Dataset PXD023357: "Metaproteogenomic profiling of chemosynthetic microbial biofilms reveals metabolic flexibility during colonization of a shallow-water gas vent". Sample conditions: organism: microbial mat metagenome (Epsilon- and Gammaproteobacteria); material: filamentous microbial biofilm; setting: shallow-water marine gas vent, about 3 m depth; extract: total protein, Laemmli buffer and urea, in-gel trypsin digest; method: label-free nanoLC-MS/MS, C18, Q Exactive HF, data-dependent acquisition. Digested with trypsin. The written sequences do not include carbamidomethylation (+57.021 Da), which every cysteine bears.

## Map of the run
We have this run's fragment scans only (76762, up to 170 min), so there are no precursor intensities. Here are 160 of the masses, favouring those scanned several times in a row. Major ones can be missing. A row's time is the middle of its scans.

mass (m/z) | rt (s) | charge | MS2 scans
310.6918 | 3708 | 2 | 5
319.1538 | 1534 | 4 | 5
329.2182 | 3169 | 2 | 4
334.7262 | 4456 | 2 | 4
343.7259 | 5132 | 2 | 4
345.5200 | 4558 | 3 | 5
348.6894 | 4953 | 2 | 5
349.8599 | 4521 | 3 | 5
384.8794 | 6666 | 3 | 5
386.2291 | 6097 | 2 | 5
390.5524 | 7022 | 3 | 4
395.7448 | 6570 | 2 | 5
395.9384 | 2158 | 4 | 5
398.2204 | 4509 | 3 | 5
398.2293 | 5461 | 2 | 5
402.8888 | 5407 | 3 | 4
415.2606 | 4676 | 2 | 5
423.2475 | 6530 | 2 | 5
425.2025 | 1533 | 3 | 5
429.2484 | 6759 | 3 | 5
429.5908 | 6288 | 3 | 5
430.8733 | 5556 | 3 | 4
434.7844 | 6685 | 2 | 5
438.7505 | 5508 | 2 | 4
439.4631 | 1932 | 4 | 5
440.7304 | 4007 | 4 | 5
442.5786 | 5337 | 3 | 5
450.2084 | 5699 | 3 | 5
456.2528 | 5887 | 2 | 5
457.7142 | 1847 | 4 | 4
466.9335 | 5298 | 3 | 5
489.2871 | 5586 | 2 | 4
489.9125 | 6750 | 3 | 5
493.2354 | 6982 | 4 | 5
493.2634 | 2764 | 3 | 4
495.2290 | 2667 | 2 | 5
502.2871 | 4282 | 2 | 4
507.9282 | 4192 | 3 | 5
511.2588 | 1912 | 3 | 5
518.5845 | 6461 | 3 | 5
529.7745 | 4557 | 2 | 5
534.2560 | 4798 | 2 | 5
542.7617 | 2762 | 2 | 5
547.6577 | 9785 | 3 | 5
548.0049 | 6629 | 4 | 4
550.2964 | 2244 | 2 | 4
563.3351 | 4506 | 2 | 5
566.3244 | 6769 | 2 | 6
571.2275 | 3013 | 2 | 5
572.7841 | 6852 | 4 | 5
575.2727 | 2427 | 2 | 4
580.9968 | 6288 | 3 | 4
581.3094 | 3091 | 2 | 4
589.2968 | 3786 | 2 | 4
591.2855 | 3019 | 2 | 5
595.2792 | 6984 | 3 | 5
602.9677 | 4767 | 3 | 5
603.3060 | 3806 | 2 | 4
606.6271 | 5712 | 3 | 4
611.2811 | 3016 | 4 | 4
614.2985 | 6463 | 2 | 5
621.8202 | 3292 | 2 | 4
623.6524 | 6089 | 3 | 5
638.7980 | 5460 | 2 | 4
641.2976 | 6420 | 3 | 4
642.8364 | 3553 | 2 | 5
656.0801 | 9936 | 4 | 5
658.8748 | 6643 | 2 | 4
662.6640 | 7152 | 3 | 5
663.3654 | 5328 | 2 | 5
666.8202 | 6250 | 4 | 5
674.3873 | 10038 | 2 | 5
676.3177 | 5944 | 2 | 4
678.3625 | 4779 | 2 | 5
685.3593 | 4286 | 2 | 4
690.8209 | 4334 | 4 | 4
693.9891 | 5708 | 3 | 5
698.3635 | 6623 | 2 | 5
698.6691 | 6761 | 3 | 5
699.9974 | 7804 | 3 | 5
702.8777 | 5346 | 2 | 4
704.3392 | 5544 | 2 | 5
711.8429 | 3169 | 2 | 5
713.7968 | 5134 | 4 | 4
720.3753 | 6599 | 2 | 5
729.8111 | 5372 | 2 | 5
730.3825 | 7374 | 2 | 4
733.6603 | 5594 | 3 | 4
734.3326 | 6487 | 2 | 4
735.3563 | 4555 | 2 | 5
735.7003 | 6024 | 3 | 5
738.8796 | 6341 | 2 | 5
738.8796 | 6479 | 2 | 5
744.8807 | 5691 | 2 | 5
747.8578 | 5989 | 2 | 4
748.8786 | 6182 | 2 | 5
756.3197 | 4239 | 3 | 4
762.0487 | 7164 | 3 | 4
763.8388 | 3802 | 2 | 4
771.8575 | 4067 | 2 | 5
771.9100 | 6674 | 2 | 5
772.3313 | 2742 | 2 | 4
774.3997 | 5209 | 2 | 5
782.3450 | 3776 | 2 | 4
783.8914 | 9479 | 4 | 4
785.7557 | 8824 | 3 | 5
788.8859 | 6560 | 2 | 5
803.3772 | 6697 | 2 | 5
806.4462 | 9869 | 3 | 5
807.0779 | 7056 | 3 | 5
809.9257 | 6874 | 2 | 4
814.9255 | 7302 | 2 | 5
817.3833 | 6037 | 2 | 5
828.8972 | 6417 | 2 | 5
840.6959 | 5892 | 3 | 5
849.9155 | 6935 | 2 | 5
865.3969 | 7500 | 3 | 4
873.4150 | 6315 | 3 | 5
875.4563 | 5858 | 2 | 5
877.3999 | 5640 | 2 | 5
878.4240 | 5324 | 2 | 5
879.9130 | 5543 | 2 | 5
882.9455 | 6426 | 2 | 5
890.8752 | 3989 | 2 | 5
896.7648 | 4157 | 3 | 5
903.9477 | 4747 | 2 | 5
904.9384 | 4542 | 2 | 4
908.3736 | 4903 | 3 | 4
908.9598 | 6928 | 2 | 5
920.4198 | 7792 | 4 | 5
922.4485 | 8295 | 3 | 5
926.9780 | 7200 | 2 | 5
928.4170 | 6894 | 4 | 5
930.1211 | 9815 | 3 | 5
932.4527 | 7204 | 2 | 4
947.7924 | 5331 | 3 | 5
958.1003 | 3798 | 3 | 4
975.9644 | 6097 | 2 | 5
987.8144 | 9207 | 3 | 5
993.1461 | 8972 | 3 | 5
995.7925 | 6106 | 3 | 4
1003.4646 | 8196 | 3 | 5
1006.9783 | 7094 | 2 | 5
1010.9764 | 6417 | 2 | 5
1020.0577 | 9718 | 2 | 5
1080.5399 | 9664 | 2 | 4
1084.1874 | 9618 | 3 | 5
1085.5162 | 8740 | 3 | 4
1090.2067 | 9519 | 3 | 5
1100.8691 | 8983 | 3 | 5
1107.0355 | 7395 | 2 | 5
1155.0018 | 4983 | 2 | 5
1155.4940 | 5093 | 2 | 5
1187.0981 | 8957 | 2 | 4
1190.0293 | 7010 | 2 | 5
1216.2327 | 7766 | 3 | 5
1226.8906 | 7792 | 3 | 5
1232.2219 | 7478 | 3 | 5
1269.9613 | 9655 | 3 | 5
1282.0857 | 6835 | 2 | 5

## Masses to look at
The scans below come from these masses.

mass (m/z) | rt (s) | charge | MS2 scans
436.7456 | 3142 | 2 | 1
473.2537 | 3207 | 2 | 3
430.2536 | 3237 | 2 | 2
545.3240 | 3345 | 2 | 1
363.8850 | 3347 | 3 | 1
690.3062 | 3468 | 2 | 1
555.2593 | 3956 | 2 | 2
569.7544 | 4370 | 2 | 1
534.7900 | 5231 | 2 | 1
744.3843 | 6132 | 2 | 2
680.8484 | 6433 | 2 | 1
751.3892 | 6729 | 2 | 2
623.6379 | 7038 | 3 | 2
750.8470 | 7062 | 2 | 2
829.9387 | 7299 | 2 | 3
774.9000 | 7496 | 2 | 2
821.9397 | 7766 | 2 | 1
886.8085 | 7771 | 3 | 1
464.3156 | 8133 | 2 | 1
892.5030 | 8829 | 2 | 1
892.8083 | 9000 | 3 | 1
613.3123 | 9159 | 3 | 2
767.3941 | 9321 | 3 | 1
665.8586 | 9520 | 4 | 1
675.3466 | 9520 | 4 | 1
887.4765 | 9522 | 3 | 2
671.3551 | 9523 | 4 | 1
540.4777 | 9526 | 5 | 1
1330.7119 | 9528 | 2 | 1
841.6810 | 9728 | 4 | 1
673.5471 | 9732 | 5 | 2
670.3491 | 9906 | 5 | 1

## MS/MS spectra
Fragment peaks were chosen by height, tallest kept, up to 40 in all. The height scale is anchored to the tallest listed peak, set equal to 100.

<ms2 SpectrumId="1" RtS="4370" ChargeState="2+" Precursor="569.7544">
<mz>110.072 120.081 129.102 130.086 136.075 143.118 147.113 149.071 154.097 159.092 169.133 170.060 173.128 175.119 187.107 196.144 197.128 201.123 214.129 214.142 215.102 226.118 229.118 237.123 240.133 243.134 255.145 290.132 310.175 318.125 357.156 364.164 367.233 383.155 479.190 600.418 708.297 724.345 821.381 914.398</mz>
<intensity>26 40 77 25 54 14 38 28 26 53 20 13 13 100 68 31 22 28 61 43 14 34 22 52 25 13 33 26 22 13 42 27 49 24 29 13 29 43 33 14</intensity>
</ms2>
Assigned peaks: no ion series assigned
Best hit: no confident match

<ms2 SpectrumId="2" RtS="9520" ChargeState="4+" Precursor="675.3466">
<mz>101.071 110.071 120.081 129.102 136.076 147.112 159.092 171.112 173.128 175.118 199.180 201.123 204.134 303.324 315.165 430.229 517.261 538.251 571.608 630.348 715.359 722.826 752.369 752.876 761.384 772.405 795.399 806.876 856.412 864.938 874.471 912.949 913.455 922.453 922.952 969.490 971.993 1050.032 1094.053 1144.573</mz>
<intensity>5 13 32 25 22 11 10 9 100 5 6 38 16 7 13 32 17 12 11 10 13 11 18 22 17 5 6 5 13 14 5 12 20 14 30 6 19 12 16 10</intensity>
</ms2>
Assigned peaks: no ion series assigned
Best hit: not identified

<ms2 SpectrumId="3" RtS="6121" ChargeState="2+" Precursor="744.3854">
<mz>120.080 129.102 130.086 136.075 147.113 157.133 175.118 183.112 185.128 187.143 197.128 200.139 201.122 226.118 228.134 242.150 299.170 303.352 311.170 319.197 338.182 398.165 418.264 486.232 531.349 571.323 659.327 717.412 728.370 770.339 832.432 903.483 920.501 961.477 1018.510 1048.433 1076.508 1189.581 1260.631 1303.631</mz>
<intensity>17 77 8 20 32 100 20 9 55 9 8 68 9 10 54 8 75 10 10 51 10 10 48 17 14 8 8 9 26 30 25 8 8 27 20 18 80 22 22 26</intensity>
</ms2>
Assigned peaks:
147.113	y(1)
319.197	y(3)
418.264	y(4)
531.349	y(5)
717.412	y(7)
832.432	y(8)
961.477	y(9)
1076.508	y(10)
1189.581	y(11)
1303.631	y(12)
185.128	b(2)
299.170	b(3)
129.102	y(1)-H2O
130.086	y(1)-NH3
200.139	y(2)-H2O
201.122	y(2)-NH3
157.133	a(2)
228.134	IN internal
Best hit: AINLDEDDAIVTAK
Probability correct: 0.99

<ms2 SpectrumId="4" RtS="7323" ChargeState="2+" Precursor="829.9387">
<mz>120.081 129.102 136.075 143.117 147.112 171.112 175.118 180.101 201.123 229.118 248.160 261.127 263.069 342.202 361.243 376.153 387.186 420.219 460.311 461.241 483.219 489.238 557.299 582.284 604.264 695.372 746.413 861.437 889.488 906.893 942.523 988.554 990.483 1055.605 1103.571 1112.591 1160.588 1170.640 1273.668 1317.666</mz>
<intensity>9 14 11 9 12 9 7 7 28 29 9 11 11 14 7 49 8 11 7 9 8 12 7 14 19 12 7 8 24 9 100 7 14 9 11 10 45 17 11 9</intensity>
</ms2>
Assigned peaks:
147.112	y(1)
248.160	y(2)
361.243	y(3)
460.311	y(4)
942.523	y(8)
1055.605	y(9)
1170.640	y(10)
1317.666	y(11)
229.118	b(2)
342.202	b(3)
489.238	b(4)
604.264	b(5)
129.102	y(1)-H2O
201.123	a(2)
461.241	a(4)
261.127	IM(+15.99) internal
263.069	M(+15.99)D internal
376.153	IM(+15.99)D internal
483.219	PQQE internal
582.284	PQQEV internal
695.372	PQQEVI internal
Best hit: DIIM(+15.99)DIPQQEVITK
Probability correct: 0.99

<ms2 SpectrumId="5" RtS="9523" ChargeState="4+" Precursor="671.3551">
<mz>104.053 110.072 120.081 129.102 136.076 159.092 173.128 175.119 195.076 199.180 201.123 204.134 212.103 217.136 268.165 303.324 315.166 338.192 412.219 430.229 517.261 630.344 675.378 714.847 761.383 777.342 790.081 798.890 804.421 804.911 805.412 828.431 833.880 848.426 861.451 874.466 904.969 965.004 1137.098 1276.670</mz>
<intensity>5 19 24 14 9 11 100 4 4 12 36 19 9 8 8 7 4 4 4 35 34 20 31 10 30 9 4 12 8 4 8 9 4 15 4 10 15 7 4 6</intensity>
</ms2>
Assigned peaks:
204.134	y(2)
430.229	y(4)
517.261	y(5)
630.344	y(6)
761.383	y(7)
874.466	y(8)
790.081	y(22)^3
201.123	b(2)
315.166	b(3)
412.219	b(4)
714.847	b(13)^2
798.890	b(15)^2
848.426	b(16)^2
904.969	b(17)^2
129.102	y(1)-H2O
173.128	a(2)
212.103	NP internal
268.165	PAV internal
104.053	imm M
110.072	imm H
159.092	imm W
Best hit: TVNPTSGVVDWIHPAVLIMLSPEGK with a sodium ion in place of a proton (+21.982 Da) (unlocalised)
Probability correct: 0.90

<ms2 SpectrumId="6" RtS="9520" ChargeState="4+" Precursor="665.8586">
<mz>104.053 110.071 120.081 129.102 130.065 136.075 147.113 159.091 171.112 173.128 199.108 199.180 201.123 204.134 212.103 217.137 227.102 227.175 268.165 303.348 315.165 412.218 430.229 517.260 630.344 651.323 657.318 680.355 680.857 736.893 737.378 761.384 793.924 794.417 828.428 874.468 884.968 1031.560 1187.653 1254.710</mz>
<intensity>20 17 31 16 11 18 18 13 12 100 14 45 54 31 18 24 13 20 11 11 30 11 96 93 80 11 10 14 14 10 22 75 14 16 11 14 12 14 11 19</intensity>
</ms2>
Relative to scan 5, the neutral mass is about 21.99 Da lighter. Recurring here: that scan's b(3), b(4), y(2), y(4), y(5), y(6), y(7) and y(8).
Assigned peaks:
147.113	y(1)
204.134	y(2)
430.229	y(4)
517.260	y(5)
630.344	y(6)
761.384	y(7)
874.468	y(8)
1254.710	y(12)
201.123	b(2)
315.165	b(3)
412.218	b(4)
657.318	b(7)
129.102	y(1)-H2O
828.428	b(16)-H2O^2
884.968	b(17)-H2O^2
173.128	a(2)
171.112	AV internal
199.108	PT internal
199.180	LI-CO internal
212.103	NP internal
227.102	PE internal
227.175	LI internal
268.165	PAV internal
104.053	imm M
110.071	imm H
159.091	imm W
Best hit: TVNPTSGVVDWIHPAVLIMLSPEGK
Probability correct: 0.99

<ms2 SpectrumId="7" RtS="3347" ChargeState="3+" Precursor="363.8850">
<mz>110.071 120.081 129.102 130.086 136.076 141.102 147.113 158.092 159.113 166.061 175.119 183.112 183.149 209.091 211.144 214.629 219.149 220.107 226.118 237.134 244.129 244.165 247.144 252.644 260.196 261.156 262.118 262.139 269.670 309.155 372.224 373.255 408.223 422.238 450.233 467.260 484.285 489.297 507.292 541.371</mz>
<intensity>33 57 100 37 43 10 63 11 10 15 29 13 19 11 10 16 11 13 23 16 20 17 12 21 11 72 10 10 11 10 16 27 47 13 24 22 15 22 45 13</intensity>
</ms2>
Assigned peaks:
147.113	y(1)
261.156	y(2)
408.223	y(3)
507.292	y(4)
484.285	b(4)
129.102	y(1)-H2O
130.086	y(1)-NH3
244.129	y(2)-NH3
467.260	b(4)-NH3
120.081	imm F
Best hit: KLNQVVFNK
Probability correct: 0.99

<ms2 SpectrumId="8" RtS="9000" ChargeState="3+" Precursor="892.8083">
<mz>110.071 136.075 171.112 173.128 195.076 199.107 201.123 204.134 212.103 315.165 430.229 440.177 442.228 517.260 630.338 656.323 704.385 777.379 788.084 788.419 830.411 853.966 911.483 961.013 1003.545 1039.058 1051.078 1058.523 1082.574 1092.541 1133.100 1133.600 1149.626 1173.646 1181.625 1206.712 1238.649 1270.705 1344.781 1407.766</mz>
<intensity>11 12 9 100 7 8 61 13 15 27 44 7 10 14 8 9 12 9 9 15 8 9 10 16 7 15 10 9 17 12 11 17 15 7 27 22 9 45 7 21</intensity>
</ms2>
Relative to scan 6, the neutral mass is about 16.00 Da heavier. Recurring here: that scan's b(2), b(3), y(2), y(4) and y(5). Moved by the same mass: that scan's y(7) to 777.379, y(12) to 1270.705.
Assigned peaks:
204.134	y(2)
430.229	y(4)
517.260	y(5)
777.379	y(7)
1003.545	y(9)
1173.646	y(11)
1270.705	y(12)
1407.766	y(13)
704.385	y(13)^2
853.966	y(15)^2
911.483	y(16)^2
961.013	y(17)^2
1039.058	y(19)^2
1082.574	y(20)^2
1133.100	y(21)^2
1181.625	y(22)^2
788.084	y(22)^3
1238.649	y(23)^2
201.123	b(2)
315.165	b(3)
1206.712	y(12)-CH4SO
1149.626	y(22)-CH4SO^2
173.128	a(2)
171.112	AV internal
199.107	PT internal
212.103	NP internal
442.228	PTSGV internal
110.071	imm H
788.419	y(22)^3 13C
1133.600	y(21)^2 13C
Best hit: TVNPTSGVVDWIHPAVLIM(+15.99)LSPEGK
Probability correct: 0.99

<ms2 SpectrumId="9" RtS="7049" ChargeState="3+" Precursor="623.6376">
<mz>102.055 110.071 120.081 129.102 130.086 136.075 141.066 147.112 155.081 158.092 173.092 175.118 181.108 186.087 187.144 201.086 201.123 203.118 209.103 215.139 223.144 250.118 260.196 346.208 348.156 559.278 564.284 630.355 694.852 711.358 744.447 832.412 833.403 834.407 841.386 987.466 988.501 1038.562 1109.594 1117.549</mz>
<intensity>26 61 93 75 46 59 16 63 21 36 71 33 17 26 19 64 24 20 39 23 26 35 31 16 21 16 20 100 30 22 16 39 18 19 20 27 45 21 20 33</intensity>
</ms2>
Assigned peaks:
175.118	y(1)
630.355	y(5)
832.412	y(7)
988.501	y(9)
1117.549	y(10)
559.278	y(10)^2
201.086	b(2)
348.156	b(3)
158.092	y(1)-NH3
173.092	a(2)
102.055	imm E
120.081	imm F
Best hit: AEFM(+15.99)AALEGVSDPETKR via the M+2 peak
Probability correct: 0.90

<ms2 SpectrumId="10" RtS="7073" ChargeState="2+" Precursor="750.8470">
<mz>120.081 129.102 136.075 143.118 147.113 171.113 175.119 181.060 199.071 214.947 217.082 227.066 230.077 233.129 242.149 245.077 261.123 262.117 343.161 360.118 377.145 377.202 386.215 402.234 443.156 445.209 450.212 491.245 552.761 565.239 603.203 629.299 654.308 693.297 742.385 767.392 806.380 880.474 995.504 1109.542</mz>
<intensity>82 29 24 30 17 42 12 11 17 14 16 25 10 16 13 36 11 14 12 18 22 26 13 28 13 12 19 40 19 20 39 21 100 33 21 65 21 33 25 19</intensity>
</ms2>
Assigned peaks:
147.113	y(1)
377.202	y(3)
491.245	y(4)
654.308	y(5)
767.392	y(6)
880.474	y(7)
995.504	y(8)
1109.542	y(9)
245.077	b(2)
129.102	y(1)-H2O
227.066	b(2)-H2O
603.203	b(5)-H2O
217.082	a(2)
230.077	ND internal
262.117	FN internal
343.161	NDL internal
377.145	DFN internal
120.081	imm F
136.075	imm Y
Best hit: EDFNDLIYNTEK
Probability correct: 0.99

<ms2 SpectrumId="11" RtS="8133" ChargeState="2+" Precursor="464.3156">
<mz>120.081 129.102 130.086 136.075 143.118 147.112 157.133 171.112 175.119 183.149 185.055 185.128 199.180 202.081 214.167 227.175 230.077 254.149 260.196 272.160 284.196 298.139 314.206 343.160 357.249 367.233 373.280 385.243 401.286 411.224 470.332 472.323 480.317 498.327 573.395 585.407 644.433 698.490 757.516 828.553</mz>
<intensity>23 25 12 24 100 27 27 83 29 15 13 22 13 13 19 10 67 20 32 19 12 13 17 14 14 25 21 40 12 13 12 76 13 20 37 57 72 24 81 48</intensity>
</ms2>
Assigned peaks:
147.112	y(1)
260.196	y(2)
373.280	y(3)
573.395	y(5)
644.433	y(6)
757.516	y(7)
828.553	y(8)
171.112	b(2)
284.196	b(3)
129.102	y(1)-H2O
130.086	y(1)-NH3
314.206	y(6)-NH3^2
143.118	a(2)
157.133	AL-CO internal
185.128	AL internal
199.180	LI-CO internal
227.175	LI internal
254.149	LAS-H2O internal
272.160	LAS internal
385.243	LASL internal
Best hit: VALASLILK
Probability correct: 0.98

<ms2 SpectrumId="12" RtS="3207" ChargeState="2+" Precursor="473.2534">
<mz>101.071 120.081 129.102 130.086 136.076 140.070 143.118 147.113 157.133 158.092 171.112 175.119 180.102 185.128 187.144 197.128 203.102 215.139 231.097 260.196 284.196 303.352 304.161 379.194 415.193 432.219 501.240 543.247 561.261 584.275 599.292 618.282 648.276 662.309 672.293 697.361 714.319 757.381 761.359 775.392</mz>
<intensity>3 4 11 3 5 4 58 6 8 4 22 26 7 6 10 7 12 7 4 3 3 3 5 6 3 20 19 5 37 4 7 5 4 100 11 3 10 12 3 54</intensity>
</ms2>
Assigned peaks:
175.119	y(1)
304.161	y(2)
432.219	y(3)
561.261	y(4)
662.309	y(5)
775.392	y(6)
171.112	b(2)
284.196	b(3)
158.092	y(1)-NH3
415.193	y(3)-NH3
543.247	y(4)-H2O
757.381	y(6)-H2O
379.194	y(6)-H2O^2
143.118	a(2)
187.144	LT-CO internal
197.128	LT-H2O internal
203.102	TE-CO internal
215.139	LT internal
231.097	TE internal
101.071	imm Q
Best hit: GLLTEQER
Probability correct: 0.95

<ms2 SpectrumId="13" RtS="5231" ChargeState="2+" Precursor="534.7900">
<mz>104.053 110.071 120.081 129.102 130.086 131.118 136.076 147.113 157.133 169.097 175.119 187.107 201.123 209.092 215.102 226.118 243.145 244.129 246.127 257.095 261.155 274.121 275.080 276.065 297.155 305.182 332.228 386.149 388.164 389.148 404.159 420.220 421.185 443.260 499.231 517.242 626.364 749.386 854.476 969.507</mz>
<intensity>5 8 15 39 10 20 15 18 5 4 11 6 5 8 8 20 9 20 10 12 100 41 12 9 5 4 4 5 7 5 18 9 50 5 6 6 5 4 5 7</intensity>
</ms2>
Assigned peaks:
147.113	y(1)
332.228	y(3)
626.364	y(5)
854.476	y(7)
969.507	y(8)
215.102	b(2)
129.102	y(1)-H2O
130.086	y(1)-NH3
187.107	a(2)
120.081	imm F
Best hit: VDVEFFGKK
Probability correct: 0.85

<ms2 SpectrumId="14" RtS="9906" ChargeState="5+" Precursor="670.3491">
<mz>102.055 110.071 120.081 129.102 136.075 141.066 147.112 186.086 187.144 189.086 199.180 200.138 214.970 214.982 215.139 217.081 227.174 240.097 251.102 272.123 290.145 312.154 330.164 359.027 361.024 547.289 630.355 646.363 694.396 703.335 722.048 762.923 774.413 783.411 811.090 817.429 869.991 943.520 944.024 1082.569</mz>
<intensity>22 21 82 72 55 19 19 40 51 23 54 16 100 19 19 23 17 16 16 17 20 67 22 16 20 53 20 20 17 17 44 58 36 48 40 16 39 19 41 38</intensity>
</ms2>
Assigned peaks:
147.112	y(1)
547.289	y(5)
646.363	y(6)
783.411	y(7)
694.396	y(13)^2
762.923	y(14)^2
869.991	y(16)^2
943.520	y(17)^2
1082.569	y(19)^2
722.048	y(19)^3
217.081	b(2)
330.164	b(3)
129.102	y(1)-H2O
200.138	y(2)-H2O
312.154	b(3)-H2O
189.086	a(2)
186.086	QG internal
187.144	TL-CO internal
199.180	LI-CO internal
215.139	TL internal
227.174	LI internal
272.123	GVD internal
102.055	imm E
110.071	imm H
120.081	imm F
136.075	imm Y
944.024	y(17)^2 13C
Best hit: DTLIEQAEQGVDYFTIHAGLLLHHVPMTAK
Probability correct: 0.90

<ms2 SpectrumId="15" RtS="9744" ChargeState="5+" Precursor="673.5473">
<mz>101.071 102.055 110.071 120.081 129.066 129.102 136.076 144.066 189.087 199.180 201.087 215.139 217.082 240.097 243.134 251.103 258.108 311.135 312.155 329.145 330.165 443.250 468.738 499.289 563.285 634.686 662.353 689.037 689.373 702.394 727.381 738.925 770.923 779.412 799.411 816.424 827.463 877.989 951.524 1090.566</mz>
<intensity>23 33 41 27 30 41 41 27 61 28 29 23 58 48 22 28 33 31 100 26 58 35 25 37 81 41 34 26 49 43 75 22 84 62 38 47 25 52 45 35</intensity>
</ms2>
Compared with scan 14, the neutral mass is about 15.99 Da heavier. Shared peaks include that scan's b(2) and b(3). Shifted by that mass, divided by the ion's charge: that scan's y(5) to 563.285, y(6) to 662.353, y(7) to 799.411, y(13)^2 to 702.394, y(14)^2 to 770.923.
Assigned peaks:
563.285	y(5)
662.353	y(6)
799.411	y(7)
468.738	y(8)^2
702.394	y(13)^2
770.923	y(14)^2
827.463	y(15)^2
877.989	y(16)^2
951.524	y(17)^2
634.686	y(17)^3
689.037	y(18)^3
1090.566	y(19)^2
727.381	y(19)^3
779.412	y(21)^3
217.082	b(2)
330.165	b(3)
443.250	b(4)
129.102	y(1)-H2O
499.289	y(5)-CH4SO
738.925	y(14)-CH4SO^2
312.155	b(3)-H2O
189.087	a(2)
129.066	AG internal
201.087	AE internal
215.139	TL internal
240.097	EQ-H2O internal
243.134	IE internal
258.108	EQ internal
311.135	EQA-H2O internal
329.145	EQA internal
101.071	imm Q
102.055	imm E
110.071	imm H
120.081	imm F
136.076	imm Y
689.373	y(18)^3 13C
Best hit: DTLIEQAEQGVDYFTIHAGLLLHHVPM(+15.99)TAK
Probability correct: 0.99

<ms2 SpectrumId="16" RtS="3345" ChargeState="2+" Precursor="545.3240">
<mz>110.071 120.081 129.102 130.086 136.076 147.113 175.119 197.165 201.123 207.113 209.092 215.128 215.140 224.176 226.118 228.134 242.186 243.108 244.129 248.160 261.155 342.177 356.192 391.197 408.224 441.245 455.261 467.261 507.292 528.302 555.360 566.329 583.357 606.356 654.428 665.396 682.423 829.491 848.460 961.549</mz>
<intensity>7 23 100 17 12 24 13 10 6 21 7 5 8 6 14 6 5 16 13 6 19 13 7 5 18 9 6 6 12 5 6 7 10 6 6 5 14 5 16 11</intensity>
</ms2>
Same neutral mass as scan 7, in a different charge state and at about the same time. Recurring here: scan 7's y(1), y(2), y(3) and y(4).
Assigned peaks:
147.113	y(1)
261.155	y(2)
408.224	y(3)
507.292	y(4)
606.356	y(5)
848.460	y(7)
961.549	y(8)
242.186	b(2)
583.357	b(5)
682.423	b(6)
829.491	b(7)
129.102	y(1)-H2O
130.086	y(1)-NH3
244.129	y(2)-NH3
391.197	y(3)-NH3
224.176	b(2)-H2O
467.261	b(4)-NH3
566.329	b(5)-NH3
665.396	b(6)-NH3
555.360	a(5)
654.428	a(6)
228.134	LN internal
243.108	NQ internal
342.177	NQV internal
356.192	LNQ internal
441.245	NQVV internal
455.261	LNQV internal
120.081	imm F
Best hit: KLNQVVFNK
Probability correct: 0.99

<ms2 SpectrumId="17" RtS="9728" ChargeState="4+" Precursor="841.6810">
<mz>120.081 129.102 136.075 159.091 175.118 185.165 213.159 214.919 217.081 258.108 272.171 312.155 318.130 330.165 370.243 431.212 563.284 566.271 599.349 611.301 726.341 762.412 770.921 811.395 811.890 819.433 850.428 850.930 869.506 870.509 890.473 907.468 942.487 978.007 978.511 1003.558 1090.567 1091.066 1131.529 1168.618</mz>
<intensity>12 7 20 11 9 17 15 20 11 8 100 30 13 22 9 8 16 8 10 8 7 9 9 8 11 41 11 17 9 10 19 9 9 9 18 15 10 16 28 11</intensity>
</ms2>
Same neutral mass as scan 15, at another charge and at about the same time. The peaks in common include scan 15's b(2), b(3), y(5), y(14)^2 and y(19)^2.
Assigned peaks:
563.284	y(5)
770.921	y(14)^2
1090.567	y(19)^2
1168.618	y(21)^2
217.081	b(2)
330.165	b(3)
129.102	y(1)-H2O
762.412	y(14)-NH3^2
312.155	b(3)-H2O
120.081	imm F
136.075	imm Y
1091.066	y(19)^2 13C
Best hit: DTLIEQAEQGVDYFTIHAGLLLHHVPM(+15.99)TAK
Probability correct: 0.60

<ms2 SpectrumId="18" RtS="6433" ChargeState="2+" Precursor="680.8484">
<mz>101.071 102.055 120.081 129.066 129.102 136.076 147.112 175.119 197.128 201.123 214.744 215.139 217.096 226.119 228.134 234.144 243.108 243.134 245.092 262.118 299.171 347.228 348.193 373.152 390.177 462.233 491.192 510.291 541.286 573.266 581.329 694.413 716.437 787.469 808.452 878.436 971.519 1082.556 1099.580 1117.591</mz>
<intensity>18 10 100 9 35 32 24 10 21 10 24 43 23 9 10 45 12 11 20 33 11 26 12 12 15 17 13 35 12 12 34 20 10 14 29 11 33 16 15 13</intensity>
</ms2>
Assigned peaks:
147.112	y(1)
234.144	y(2)
347.228	y(3)
510.291	y(4)
581.329	y(5)
694.413	y(6)
808.452	y(7)
971.519	y(8)
1099.580	y(9)
262.118	b(2)
390.177	b(3)
129.102	y(1)-H2O
1082.556	y(9)-NH3
541.286	y(9)-H2O^2
245.092	b(2)-NH3
373.152	b(3)-NH3
201.123	IS internal
228.134	NL internal
243.108	NQ internal
299.171	NLA internal
348.193	LAY internal
462.233	YNLA internal
101.071	imm Q
120.081	imm F
136.076	imm Y
Best hit: FNQYNLAYISK
Probability correct: 0.99

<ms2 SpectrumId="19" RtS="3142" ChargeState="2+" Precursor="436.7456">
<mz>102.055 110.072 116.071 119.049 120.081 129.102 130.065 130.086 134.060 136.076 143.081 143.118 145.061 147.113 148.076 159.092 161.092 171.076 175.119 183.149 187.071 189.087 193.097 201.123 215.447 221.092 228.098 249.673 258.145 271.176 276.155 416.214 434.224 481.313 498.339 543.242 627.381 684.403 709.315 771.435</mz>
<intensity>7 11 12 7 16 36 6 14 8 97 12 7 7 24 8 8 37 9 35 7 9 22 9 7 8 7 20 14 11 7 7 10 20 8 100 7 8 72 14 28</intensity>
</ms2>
Assigned peaks:
175.119	y(1)
498.339	y(4)
249.673	y(4)^2
627.381	y(5)
684.403	y(6)
771.435	y(7)
189.087	b(2)
271.176	y(2)-NH3
481.313	y(4)-NH3
171.076	b(2)-H2O
228.098	b(3)-H2O
161.092	a(2)
145.061	SG internal
187.071	GE internal
102.055	imm E
Best hit: TSGEPILR
Probability correct: 0.98

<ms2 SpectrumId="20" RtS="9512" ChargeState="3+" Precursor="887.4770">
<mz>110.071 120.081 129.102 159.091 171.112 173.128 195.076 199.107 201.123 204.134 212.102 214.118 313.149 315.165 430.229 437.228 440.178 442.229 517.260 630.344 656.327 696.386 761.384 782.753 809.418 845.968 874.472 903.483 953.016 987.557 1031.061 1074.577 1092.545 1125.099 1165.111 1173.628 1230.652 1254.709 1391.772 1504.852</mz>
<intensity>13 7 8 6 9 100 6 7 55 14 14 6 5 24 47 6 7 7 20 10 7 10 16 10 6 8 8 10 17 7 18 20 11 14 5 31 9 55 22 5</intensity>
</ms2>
The same neutral mass as scan 6, at another charge and at about the same time. Recurring here: that scan's b(3), y(2), y(4), y(5), y(6), y(7), y(8) and y(12).
Assigned peaks:
204.134	y(2)
430.229	y(4)
517.260	y(5)
630.344	y(6)
761.384	y(7)
874.472	y(8)
987.557	y(9)
1254.709	y(12)
1391.772	y(13)
696.386	y(13)^2
1504.852	y(14)
845.968	y(15)^2
903.483	y(16)^2
953.016	y(17)^2
1031.061	y(19)^2
1074.577	y(20)^2
1125.099	y(21)^2
1173.628	y(22)^2
782.753	y(22)^3
1230.652	y(23)^2
201.123	b(2)
315.165	b(3)
129.102	y(1)-H2O
1165.111	y(22)-NH3^2
173.128	a(2)
171.112	AV internal
199.107	PT internal
212.102	NP internal
214.118	VN internal
313.149	NPT internal
437.228	WIH internal
442.229	PTSGV internal
110.071	imm H
159.091	imm W
Best hit: TVNPTSGVVDWIHPAVLIMLSPEGK
Probability correct: 0.99

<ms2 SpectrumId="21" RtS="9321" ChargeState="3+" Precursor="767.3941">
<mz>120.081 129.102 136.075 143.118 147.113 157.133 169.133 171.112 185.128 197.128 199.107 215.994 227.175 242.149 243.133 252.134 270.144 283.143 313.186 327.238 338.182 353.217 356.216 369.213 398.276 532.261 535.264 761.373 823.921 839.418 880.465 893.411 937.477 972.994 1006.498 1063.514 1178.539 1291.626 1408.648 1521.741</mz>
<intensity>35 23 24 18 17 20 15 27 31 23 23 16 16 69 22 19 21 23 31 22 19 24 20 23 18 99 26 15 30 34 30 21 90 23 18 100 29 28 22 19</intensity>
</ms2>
Assigned peaks:
338.182	y(2)
1063.514	y(8)
532.261	y(8)^2
1178.539	y(9)
1291.626	y(10)
823.921	y(13)^2
880.465	y(14)^2
972.994	b(18)-H2O^2
252.134	PTA-H2O internal
270.144	PTA internal
356.216	LLE internal
369.213	PTAV internal
136.075	imm Y
Best hit: GDPTAVLLEILDPEQNKEYR
Probability correct: 0.90

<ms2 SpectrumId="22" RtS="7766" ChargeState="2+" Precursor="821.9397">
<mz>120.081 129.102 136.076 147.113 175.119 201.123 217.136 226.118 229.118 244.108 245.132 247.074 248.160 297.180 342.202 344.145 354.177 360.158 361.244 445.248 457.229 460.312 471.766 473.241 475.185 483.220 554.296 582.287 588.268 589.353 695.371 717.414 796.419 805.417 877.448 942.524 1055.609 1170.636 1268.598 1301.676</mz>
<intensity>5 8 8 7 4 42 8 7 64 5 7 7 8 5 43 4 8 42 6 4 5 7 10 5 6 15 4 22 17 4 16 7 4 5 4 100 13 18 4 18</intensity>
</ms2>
Compared with scan 4, this peptide measures about 16.00 Da lighter. Shared peaks include scan 4's b(3), y(1), y(2), y(3), y(4), y(8), y(9) and y(10). Shifted by that mass: scan 4's b(4) to 473.241, b(5) to 588.268, y(11) to 1301.676.
Assigned peaks:
147.113	y(1)
248.160	y(2)
361.244	y(3)
460.312	y(4)
589.353	y(5)
717.414	y(6)
942.524	y(8)
471.766	y(8)^2
1055.609	y(9)
1170.636	y(10)
1301.676	y(11)
229.118	b(2)
342.202	b(3)
473.241	b(4)
588.268	b(5)
129.102	y(1)-H2O
201.123	a(2)
445.248	a(4)
217.136	IM-CO internal
226.118	PQ internal
245.132	IM internal
247.074	MD internal
354.177	PQQ internal
360.158	IMD internal
483.220	PQQE internal
582.287	PQQEV internal
695.371	PQQEVI internal
Best hit: DIIMDIPQQEVITK
Probability correct: 0.99

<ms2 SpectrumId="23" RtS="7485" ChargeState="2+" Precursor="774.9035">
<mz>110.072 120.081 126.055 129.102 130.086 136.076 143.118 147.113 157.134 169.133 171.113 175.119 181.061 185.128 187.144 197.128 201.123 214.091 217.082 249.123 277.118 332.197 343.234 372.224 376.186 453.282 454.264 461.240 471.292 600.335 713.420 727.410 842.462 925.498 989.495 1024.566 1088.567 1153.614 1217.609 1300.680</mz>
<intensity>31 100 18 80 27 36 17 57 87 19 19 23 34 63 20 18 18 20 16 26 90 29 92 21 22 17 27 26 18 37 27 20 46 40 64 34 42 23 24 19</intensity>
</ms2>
Assigned peaks: no ion series assigned
Best hit: no reliable match

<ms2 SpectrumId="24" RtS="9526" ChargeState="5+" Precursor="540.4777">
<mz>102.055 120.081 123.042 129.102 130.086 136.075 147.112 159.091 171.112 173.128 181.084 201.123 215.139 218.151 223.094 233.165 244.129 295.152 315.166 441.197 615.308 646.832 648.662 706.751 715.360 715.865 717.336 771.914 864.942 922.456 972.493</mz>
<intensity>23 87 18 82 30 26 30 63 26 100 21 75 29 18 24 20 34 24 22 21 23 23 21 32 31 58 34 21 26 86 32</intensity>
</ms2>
Assigned peaks:
147.112	y(1)
646.832	y(12)^2
715.360	y(13)^2
864.942	y(15)^2
922.456	y(16)^2
615.308	y(16)^3
201.123	b(2)
315.166	b(3)
129.102	y(1)-H2O
130.086	y(1)-NH3
173.128	a(2)
171.112	AV internal
244.129	SGV internal
159.091	imm W
Best hit: TVNPTSGVVDWIHPAVLIMLSPEGK + a calcium ion in place of two protons (+37.947 Da) (site open)
Probability correct: 0.40

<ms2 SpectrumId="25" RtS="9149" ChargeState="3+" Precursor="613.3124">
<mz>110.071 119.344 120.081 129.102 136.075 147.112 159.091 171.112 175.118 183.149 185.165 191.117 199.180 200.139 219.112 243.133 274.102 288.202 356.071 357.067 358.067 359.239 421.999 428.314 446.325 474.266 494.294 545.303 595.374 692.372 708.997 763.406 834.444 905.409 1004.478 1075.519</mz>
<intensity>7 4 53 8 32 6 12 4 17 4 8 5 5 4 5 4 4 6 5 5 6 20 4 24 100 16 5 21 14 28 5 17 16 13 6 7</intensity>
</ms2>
Assigned peaks:
175.118	y(1)
288.202	y(2)
359.239	y(3)
474.266	y(4)
545.303	y(5)
692.372	y(6)
763.406	y(7)
834.444	y(8)
905.409	b(8)
1004.478	b(9)
1075.519	b(10)
171.112	VA internal
191.117	AF-CO internal
219.112	AF internal
110.071	imm H
120.081	imm F
136.075	imm Y
Best hit: N(+0.98)GYLYHGVVAAFADALR
Probability correct: 0.95

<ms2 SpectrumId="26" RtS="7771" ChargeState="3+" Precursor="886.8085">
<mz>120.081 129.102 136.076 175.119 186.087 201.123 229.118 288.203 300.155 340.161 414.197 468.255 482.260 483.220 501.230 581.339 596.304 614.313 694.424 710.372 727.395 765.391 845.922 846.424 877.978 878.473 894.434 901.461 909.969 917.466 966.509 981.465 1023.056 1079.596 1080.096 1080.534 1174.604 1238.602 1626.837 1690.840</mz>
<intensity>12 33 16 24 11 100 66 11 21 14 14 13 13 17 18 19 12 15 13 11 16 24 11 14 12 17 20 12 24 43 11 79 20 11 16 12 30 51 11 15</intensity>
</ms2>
Assigned peaks:
175.119	y(1)
288.203	y(2)
765.391	y(6)
894.434	y(7)
981.465	y(8)
1080.534	y(9)
1238.602	y(11)
1690.840	y(15)
845.922	y(15)^2
909.969	y(16)^2
966.509	y(17)^2
1023.056	y(18)^2
1079.596	y(19)^2
229.118	b(2)
300.155	b(3)
414.197	b(4)
501.230	b(5)
614.313	b(6)
727.395	b(7)
917.466	y(8)-CH4SO
1174.604	y(11)-CH4SO
1626.837	y(15)-CH4SO
877.978	y(16)-CH4SO^2
901.461	y(16)-NH3^2
483.220	b(5)-H2O
596.304	b(6)-H2O
710.372	b(7)-NH3
581.339	b(11)-H2O^2
201.123	a(2)
186.087	AN internal
340.161	PNQ internal
468.255	KPNQ internal
846.424	y(15)^2 13C
878.473	y(16)-CH4SO^2 13C
1080.096	y(19)^2 13C
Best hit: DIANSILIKPNQIGTVSETM(+15.99)QTIR
Probability correct: 0.99

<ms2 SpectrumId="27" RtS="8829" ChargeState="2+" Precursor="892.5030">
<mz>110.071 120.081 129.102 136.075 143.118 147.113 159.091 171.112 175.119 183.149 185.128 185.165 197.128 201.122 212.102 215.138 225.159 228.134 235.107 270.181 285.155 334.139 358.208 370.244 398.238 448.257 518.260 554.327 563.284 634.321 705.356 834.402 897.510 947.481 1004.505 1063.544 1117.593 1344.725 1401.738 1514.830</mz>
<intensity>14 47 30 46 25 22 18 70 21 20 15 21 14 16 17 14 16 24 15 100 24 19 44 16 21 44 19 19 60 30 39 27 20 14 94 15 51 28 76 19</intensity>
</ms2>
Assigned peaks:
147.113	y(1)
448.257	y(4)
563.284	y(5)
634.321	y(6)
705.356	y(7)
834.402	y(8)
947.481	y(9)
1004.505	y(10)
1117.593	y(11)
1344.725	y(14)
1401.738	y(15)
1514.830	y(16)
171.112	b(2)
270.181	b(3)
554.327	b(7)
129.102	y(1)-H2O
143.118	a(2)
228.134	IGG internal
285.155	IGGG internal
Best hit: AVVIGGGLLGLEAAN(+0.98)GLMK
Probability correct: 0.99

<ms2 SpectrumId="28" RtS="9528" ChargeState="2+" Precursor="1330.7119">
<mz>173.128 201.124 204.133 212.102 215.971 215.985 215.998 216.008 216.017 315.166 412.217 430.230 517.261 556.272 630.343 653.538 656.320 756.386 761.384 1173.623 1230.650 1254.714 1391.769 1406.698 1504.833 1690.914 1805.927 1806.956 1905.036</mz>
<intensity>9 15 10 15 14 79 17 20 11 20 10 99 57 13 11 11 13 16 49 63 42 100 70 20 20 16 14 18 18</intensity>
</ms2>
The same neutral mass as scan 20, in a different charge state and at about the same time. Shared peaks include that scan's y(5), y(6), y(7), y(12), y(13), y(14), y(22)^2 and y(23)^2.
Assigned peaks:
204.133	y(2)
430.230	y(4)
517.261	y(5)
630.343	y(6)
761.384	y(7)
1254.714	y(12)
1391.769	y(13)
1504.833	y(14)
1690.914	y(15)
1905.036	y(17)
1173.623	y(22)^2
1230.650	y(23)^2
201.124	b(2)
315.166	b(3)
412.217	b(4)
756.386	b(8)
1406.698	b(13)
173.128	a(2)
212.102	NP internal
Best hit: TVNPTSGVVDWIHPAVLIMLSPEGK
Probability correct: 0.99

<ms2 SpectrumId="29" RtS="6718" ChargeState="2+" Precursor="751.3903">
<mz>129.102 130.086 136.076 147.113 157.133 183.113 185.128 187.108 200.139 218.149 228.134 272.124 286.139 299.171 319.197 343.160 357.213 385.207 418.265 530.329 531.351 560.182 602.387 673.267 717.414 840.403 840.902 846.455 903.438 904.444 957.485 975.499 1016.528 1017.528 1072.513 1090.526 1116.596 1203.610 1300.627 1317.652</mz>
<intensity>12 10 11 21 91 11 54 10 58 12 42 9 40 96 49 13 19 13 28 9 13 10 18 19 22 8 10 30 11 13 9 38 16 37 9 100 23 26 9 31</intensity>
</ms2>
Assigned peaks: no ion series assigned
Best hit: unidentified

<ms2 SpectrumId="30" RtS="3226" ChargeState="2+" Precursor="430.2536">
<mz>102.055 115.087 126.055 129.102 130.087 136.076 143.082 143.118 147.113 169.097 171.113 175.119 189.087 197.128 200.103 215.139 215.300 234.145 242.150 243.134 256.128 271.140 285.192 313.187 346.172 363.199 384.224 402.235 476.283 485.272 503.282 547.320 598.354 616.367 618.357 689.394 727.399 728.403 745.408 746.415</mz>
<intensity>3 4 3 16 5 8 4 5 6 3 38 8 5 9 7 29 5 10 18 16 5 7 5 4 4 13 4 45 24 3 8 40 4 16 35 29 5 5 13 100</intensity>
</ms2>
Assigned peaks:
175.119	y(1)
363.199	y(3)
476.283	y(4)
547.320	y(5)
618.357	y(6)
689.394	y(7)
746.415	y(8)
171.113	b(2)
242.150	b(3)
313.187	b(4)
384.224	b(5)
598.354	b(7)
346.172	y(3)-NH3
728.403	y(8)-H2O
143.118	a(2)
285.192	a(4)
115.087	AA-CO internal
143.082	AA internal
189.087	TS internal
197.128	LT-H2O internal
200.103	GAA internal
215.139	LT internal
271.140	GAAA internal
Best hit: IGAAALTSR
Probability correct: 0.99

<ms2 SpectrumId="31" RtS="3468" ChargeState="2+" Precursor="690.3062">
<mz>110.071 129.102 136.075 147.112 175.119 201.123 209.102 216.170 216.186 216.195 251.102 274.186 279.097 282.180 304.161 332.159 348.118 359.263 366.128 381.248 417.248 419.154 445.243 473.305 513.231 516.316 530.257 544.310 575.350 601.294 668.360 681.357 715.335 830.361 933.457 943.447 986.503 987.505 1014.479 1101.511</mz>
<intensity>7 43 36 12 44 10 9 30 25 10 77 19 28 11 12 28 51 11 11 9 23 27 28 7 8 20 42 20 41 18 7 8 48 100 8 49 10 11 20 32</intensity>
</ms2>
Assigned peaks:
175.119	y(1)
304.161	y(2)
530.257	y(4)
601.294	y(5)
715.335	y(6)
830.361	y(7)
943.447	y(8)
1014.479	y(9)
1101.511	y(10)
279.097	b(2)
366.128	b(3)
513.231	y(4)-NH3
348.118	b(3)-H2O
419.154	b(4)-H2O
251.102	a(2)
136.075	imm Y
Best hit: DYSAIDNAPEER
Probability correct: 0.70
Not ruled out: DYASIDNAPEER (0.05)

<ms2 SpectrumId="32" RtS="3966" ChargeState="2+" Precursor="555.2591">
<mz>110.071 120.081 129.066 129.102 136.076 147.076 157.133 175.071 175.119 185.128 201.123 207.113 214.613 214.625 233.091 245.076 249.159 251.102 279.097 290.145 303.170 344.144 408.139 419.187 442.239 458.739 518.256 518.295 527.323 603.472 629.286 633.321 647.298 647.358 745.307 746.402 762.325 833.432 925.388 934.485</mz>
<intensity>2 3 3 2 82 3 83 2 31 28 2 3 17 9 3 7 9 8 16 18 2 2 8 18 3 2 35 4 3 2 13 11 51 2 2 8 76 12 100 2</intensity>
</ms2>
Assigned peaks:
175.119	y(1)
290.145	y(2)
419.187	y(3)
518.256	y(4)
647.298	y(5)
762.325	y(6)
925.388	y(7)
185.128	b(2)
629.286	y(5)-H2O
157.133	a(2)
245.076	DE internal
251.102	YD-CO internal
279.097	YD internal
344.144	DEV internal
408.139	YDE internal
136.076	imm Y
Best hit: ALYDEVEDR
Probability correct: 0.99

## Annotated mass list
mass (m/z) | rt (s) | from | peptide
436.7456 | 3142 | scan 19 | TSGEPILR
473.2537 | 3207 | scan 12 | GLLTEQER
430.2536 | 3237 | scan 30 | IGAAALTSR
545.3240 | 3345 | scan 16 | KLNQVVFNK
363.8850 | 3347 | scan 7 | KLNQVVFNK
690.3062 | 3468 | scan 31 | DYSAIDNAPEER (uncertain)
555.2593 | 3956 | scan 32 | ALYDEVEDR
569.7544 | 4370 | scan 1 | unknown
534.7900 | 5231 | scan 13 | VDVEFFGKK
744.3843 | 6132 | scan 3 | AINLDEDDAIVTAK
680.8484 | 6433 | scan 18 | FNQYNLAYISK
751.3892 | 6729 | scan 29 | unknown
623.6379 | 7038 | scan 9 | AEFM(+15.99)AALEGVSDPETKR via the M+2 peak
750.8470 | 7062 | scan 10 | EDFNDLIYNTEK
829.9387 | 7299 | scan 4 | DIIM(+15.99)DIPQQEVITK
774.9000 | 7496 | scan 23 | unknown
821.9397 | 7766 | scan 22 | DIIMDIPQQEVITK
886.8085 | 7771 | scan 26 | DIANSILIKPNQIGTVSETM(+15.99)QTIR
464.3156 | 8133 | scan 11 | VALASLILK
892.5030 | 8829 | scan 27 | AVVIGGGLLGLEAAN(+0.98)GLMK
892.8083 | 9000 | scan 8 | TVNPTSGVVDWIHPAVLIM(+15.99)LSPEGK
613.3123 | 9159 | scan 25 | N(+0.98)GYLYHGVVAAFADALR
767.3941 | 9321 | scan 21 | GDPTAVLLEILDPEQNKEYR
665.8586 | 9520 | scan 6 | TVNPTSGVVDWIHPAVLIMLSPEGK
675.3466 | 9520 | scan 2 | unknown
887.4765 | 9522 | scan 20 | TVNPTSGVVDWIHPAVLIMLSPEGK
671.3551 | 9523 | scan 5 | TVNPTSGVVDWIHPAVLIMLSPEGK with a sodium ion in place of a proton (+21.982 Da) (unlocalised)
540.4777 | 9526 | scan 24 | TVNPTSGVVDWIHPAVLIMLSPEGK, carrying a calcium ion in place of two protons (+37.947 Da) at an undetermined site (only a guess)
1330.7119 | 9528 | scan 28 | TVNPTSGVVDWIHPAVLIMLSPEGK
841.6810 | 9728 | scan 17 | DTLIEQAEQGVDYFTIHAGLLLHHVPM(+15.99)TAK (uncertain)
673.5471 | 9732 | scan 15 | DTLIEQAEQGVDYFTIHAGLLLHHVPM(+15.99)TAK
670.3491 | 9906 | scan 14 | DTLIEQAEQGVDYFTIHAGLLLHHVPMTAK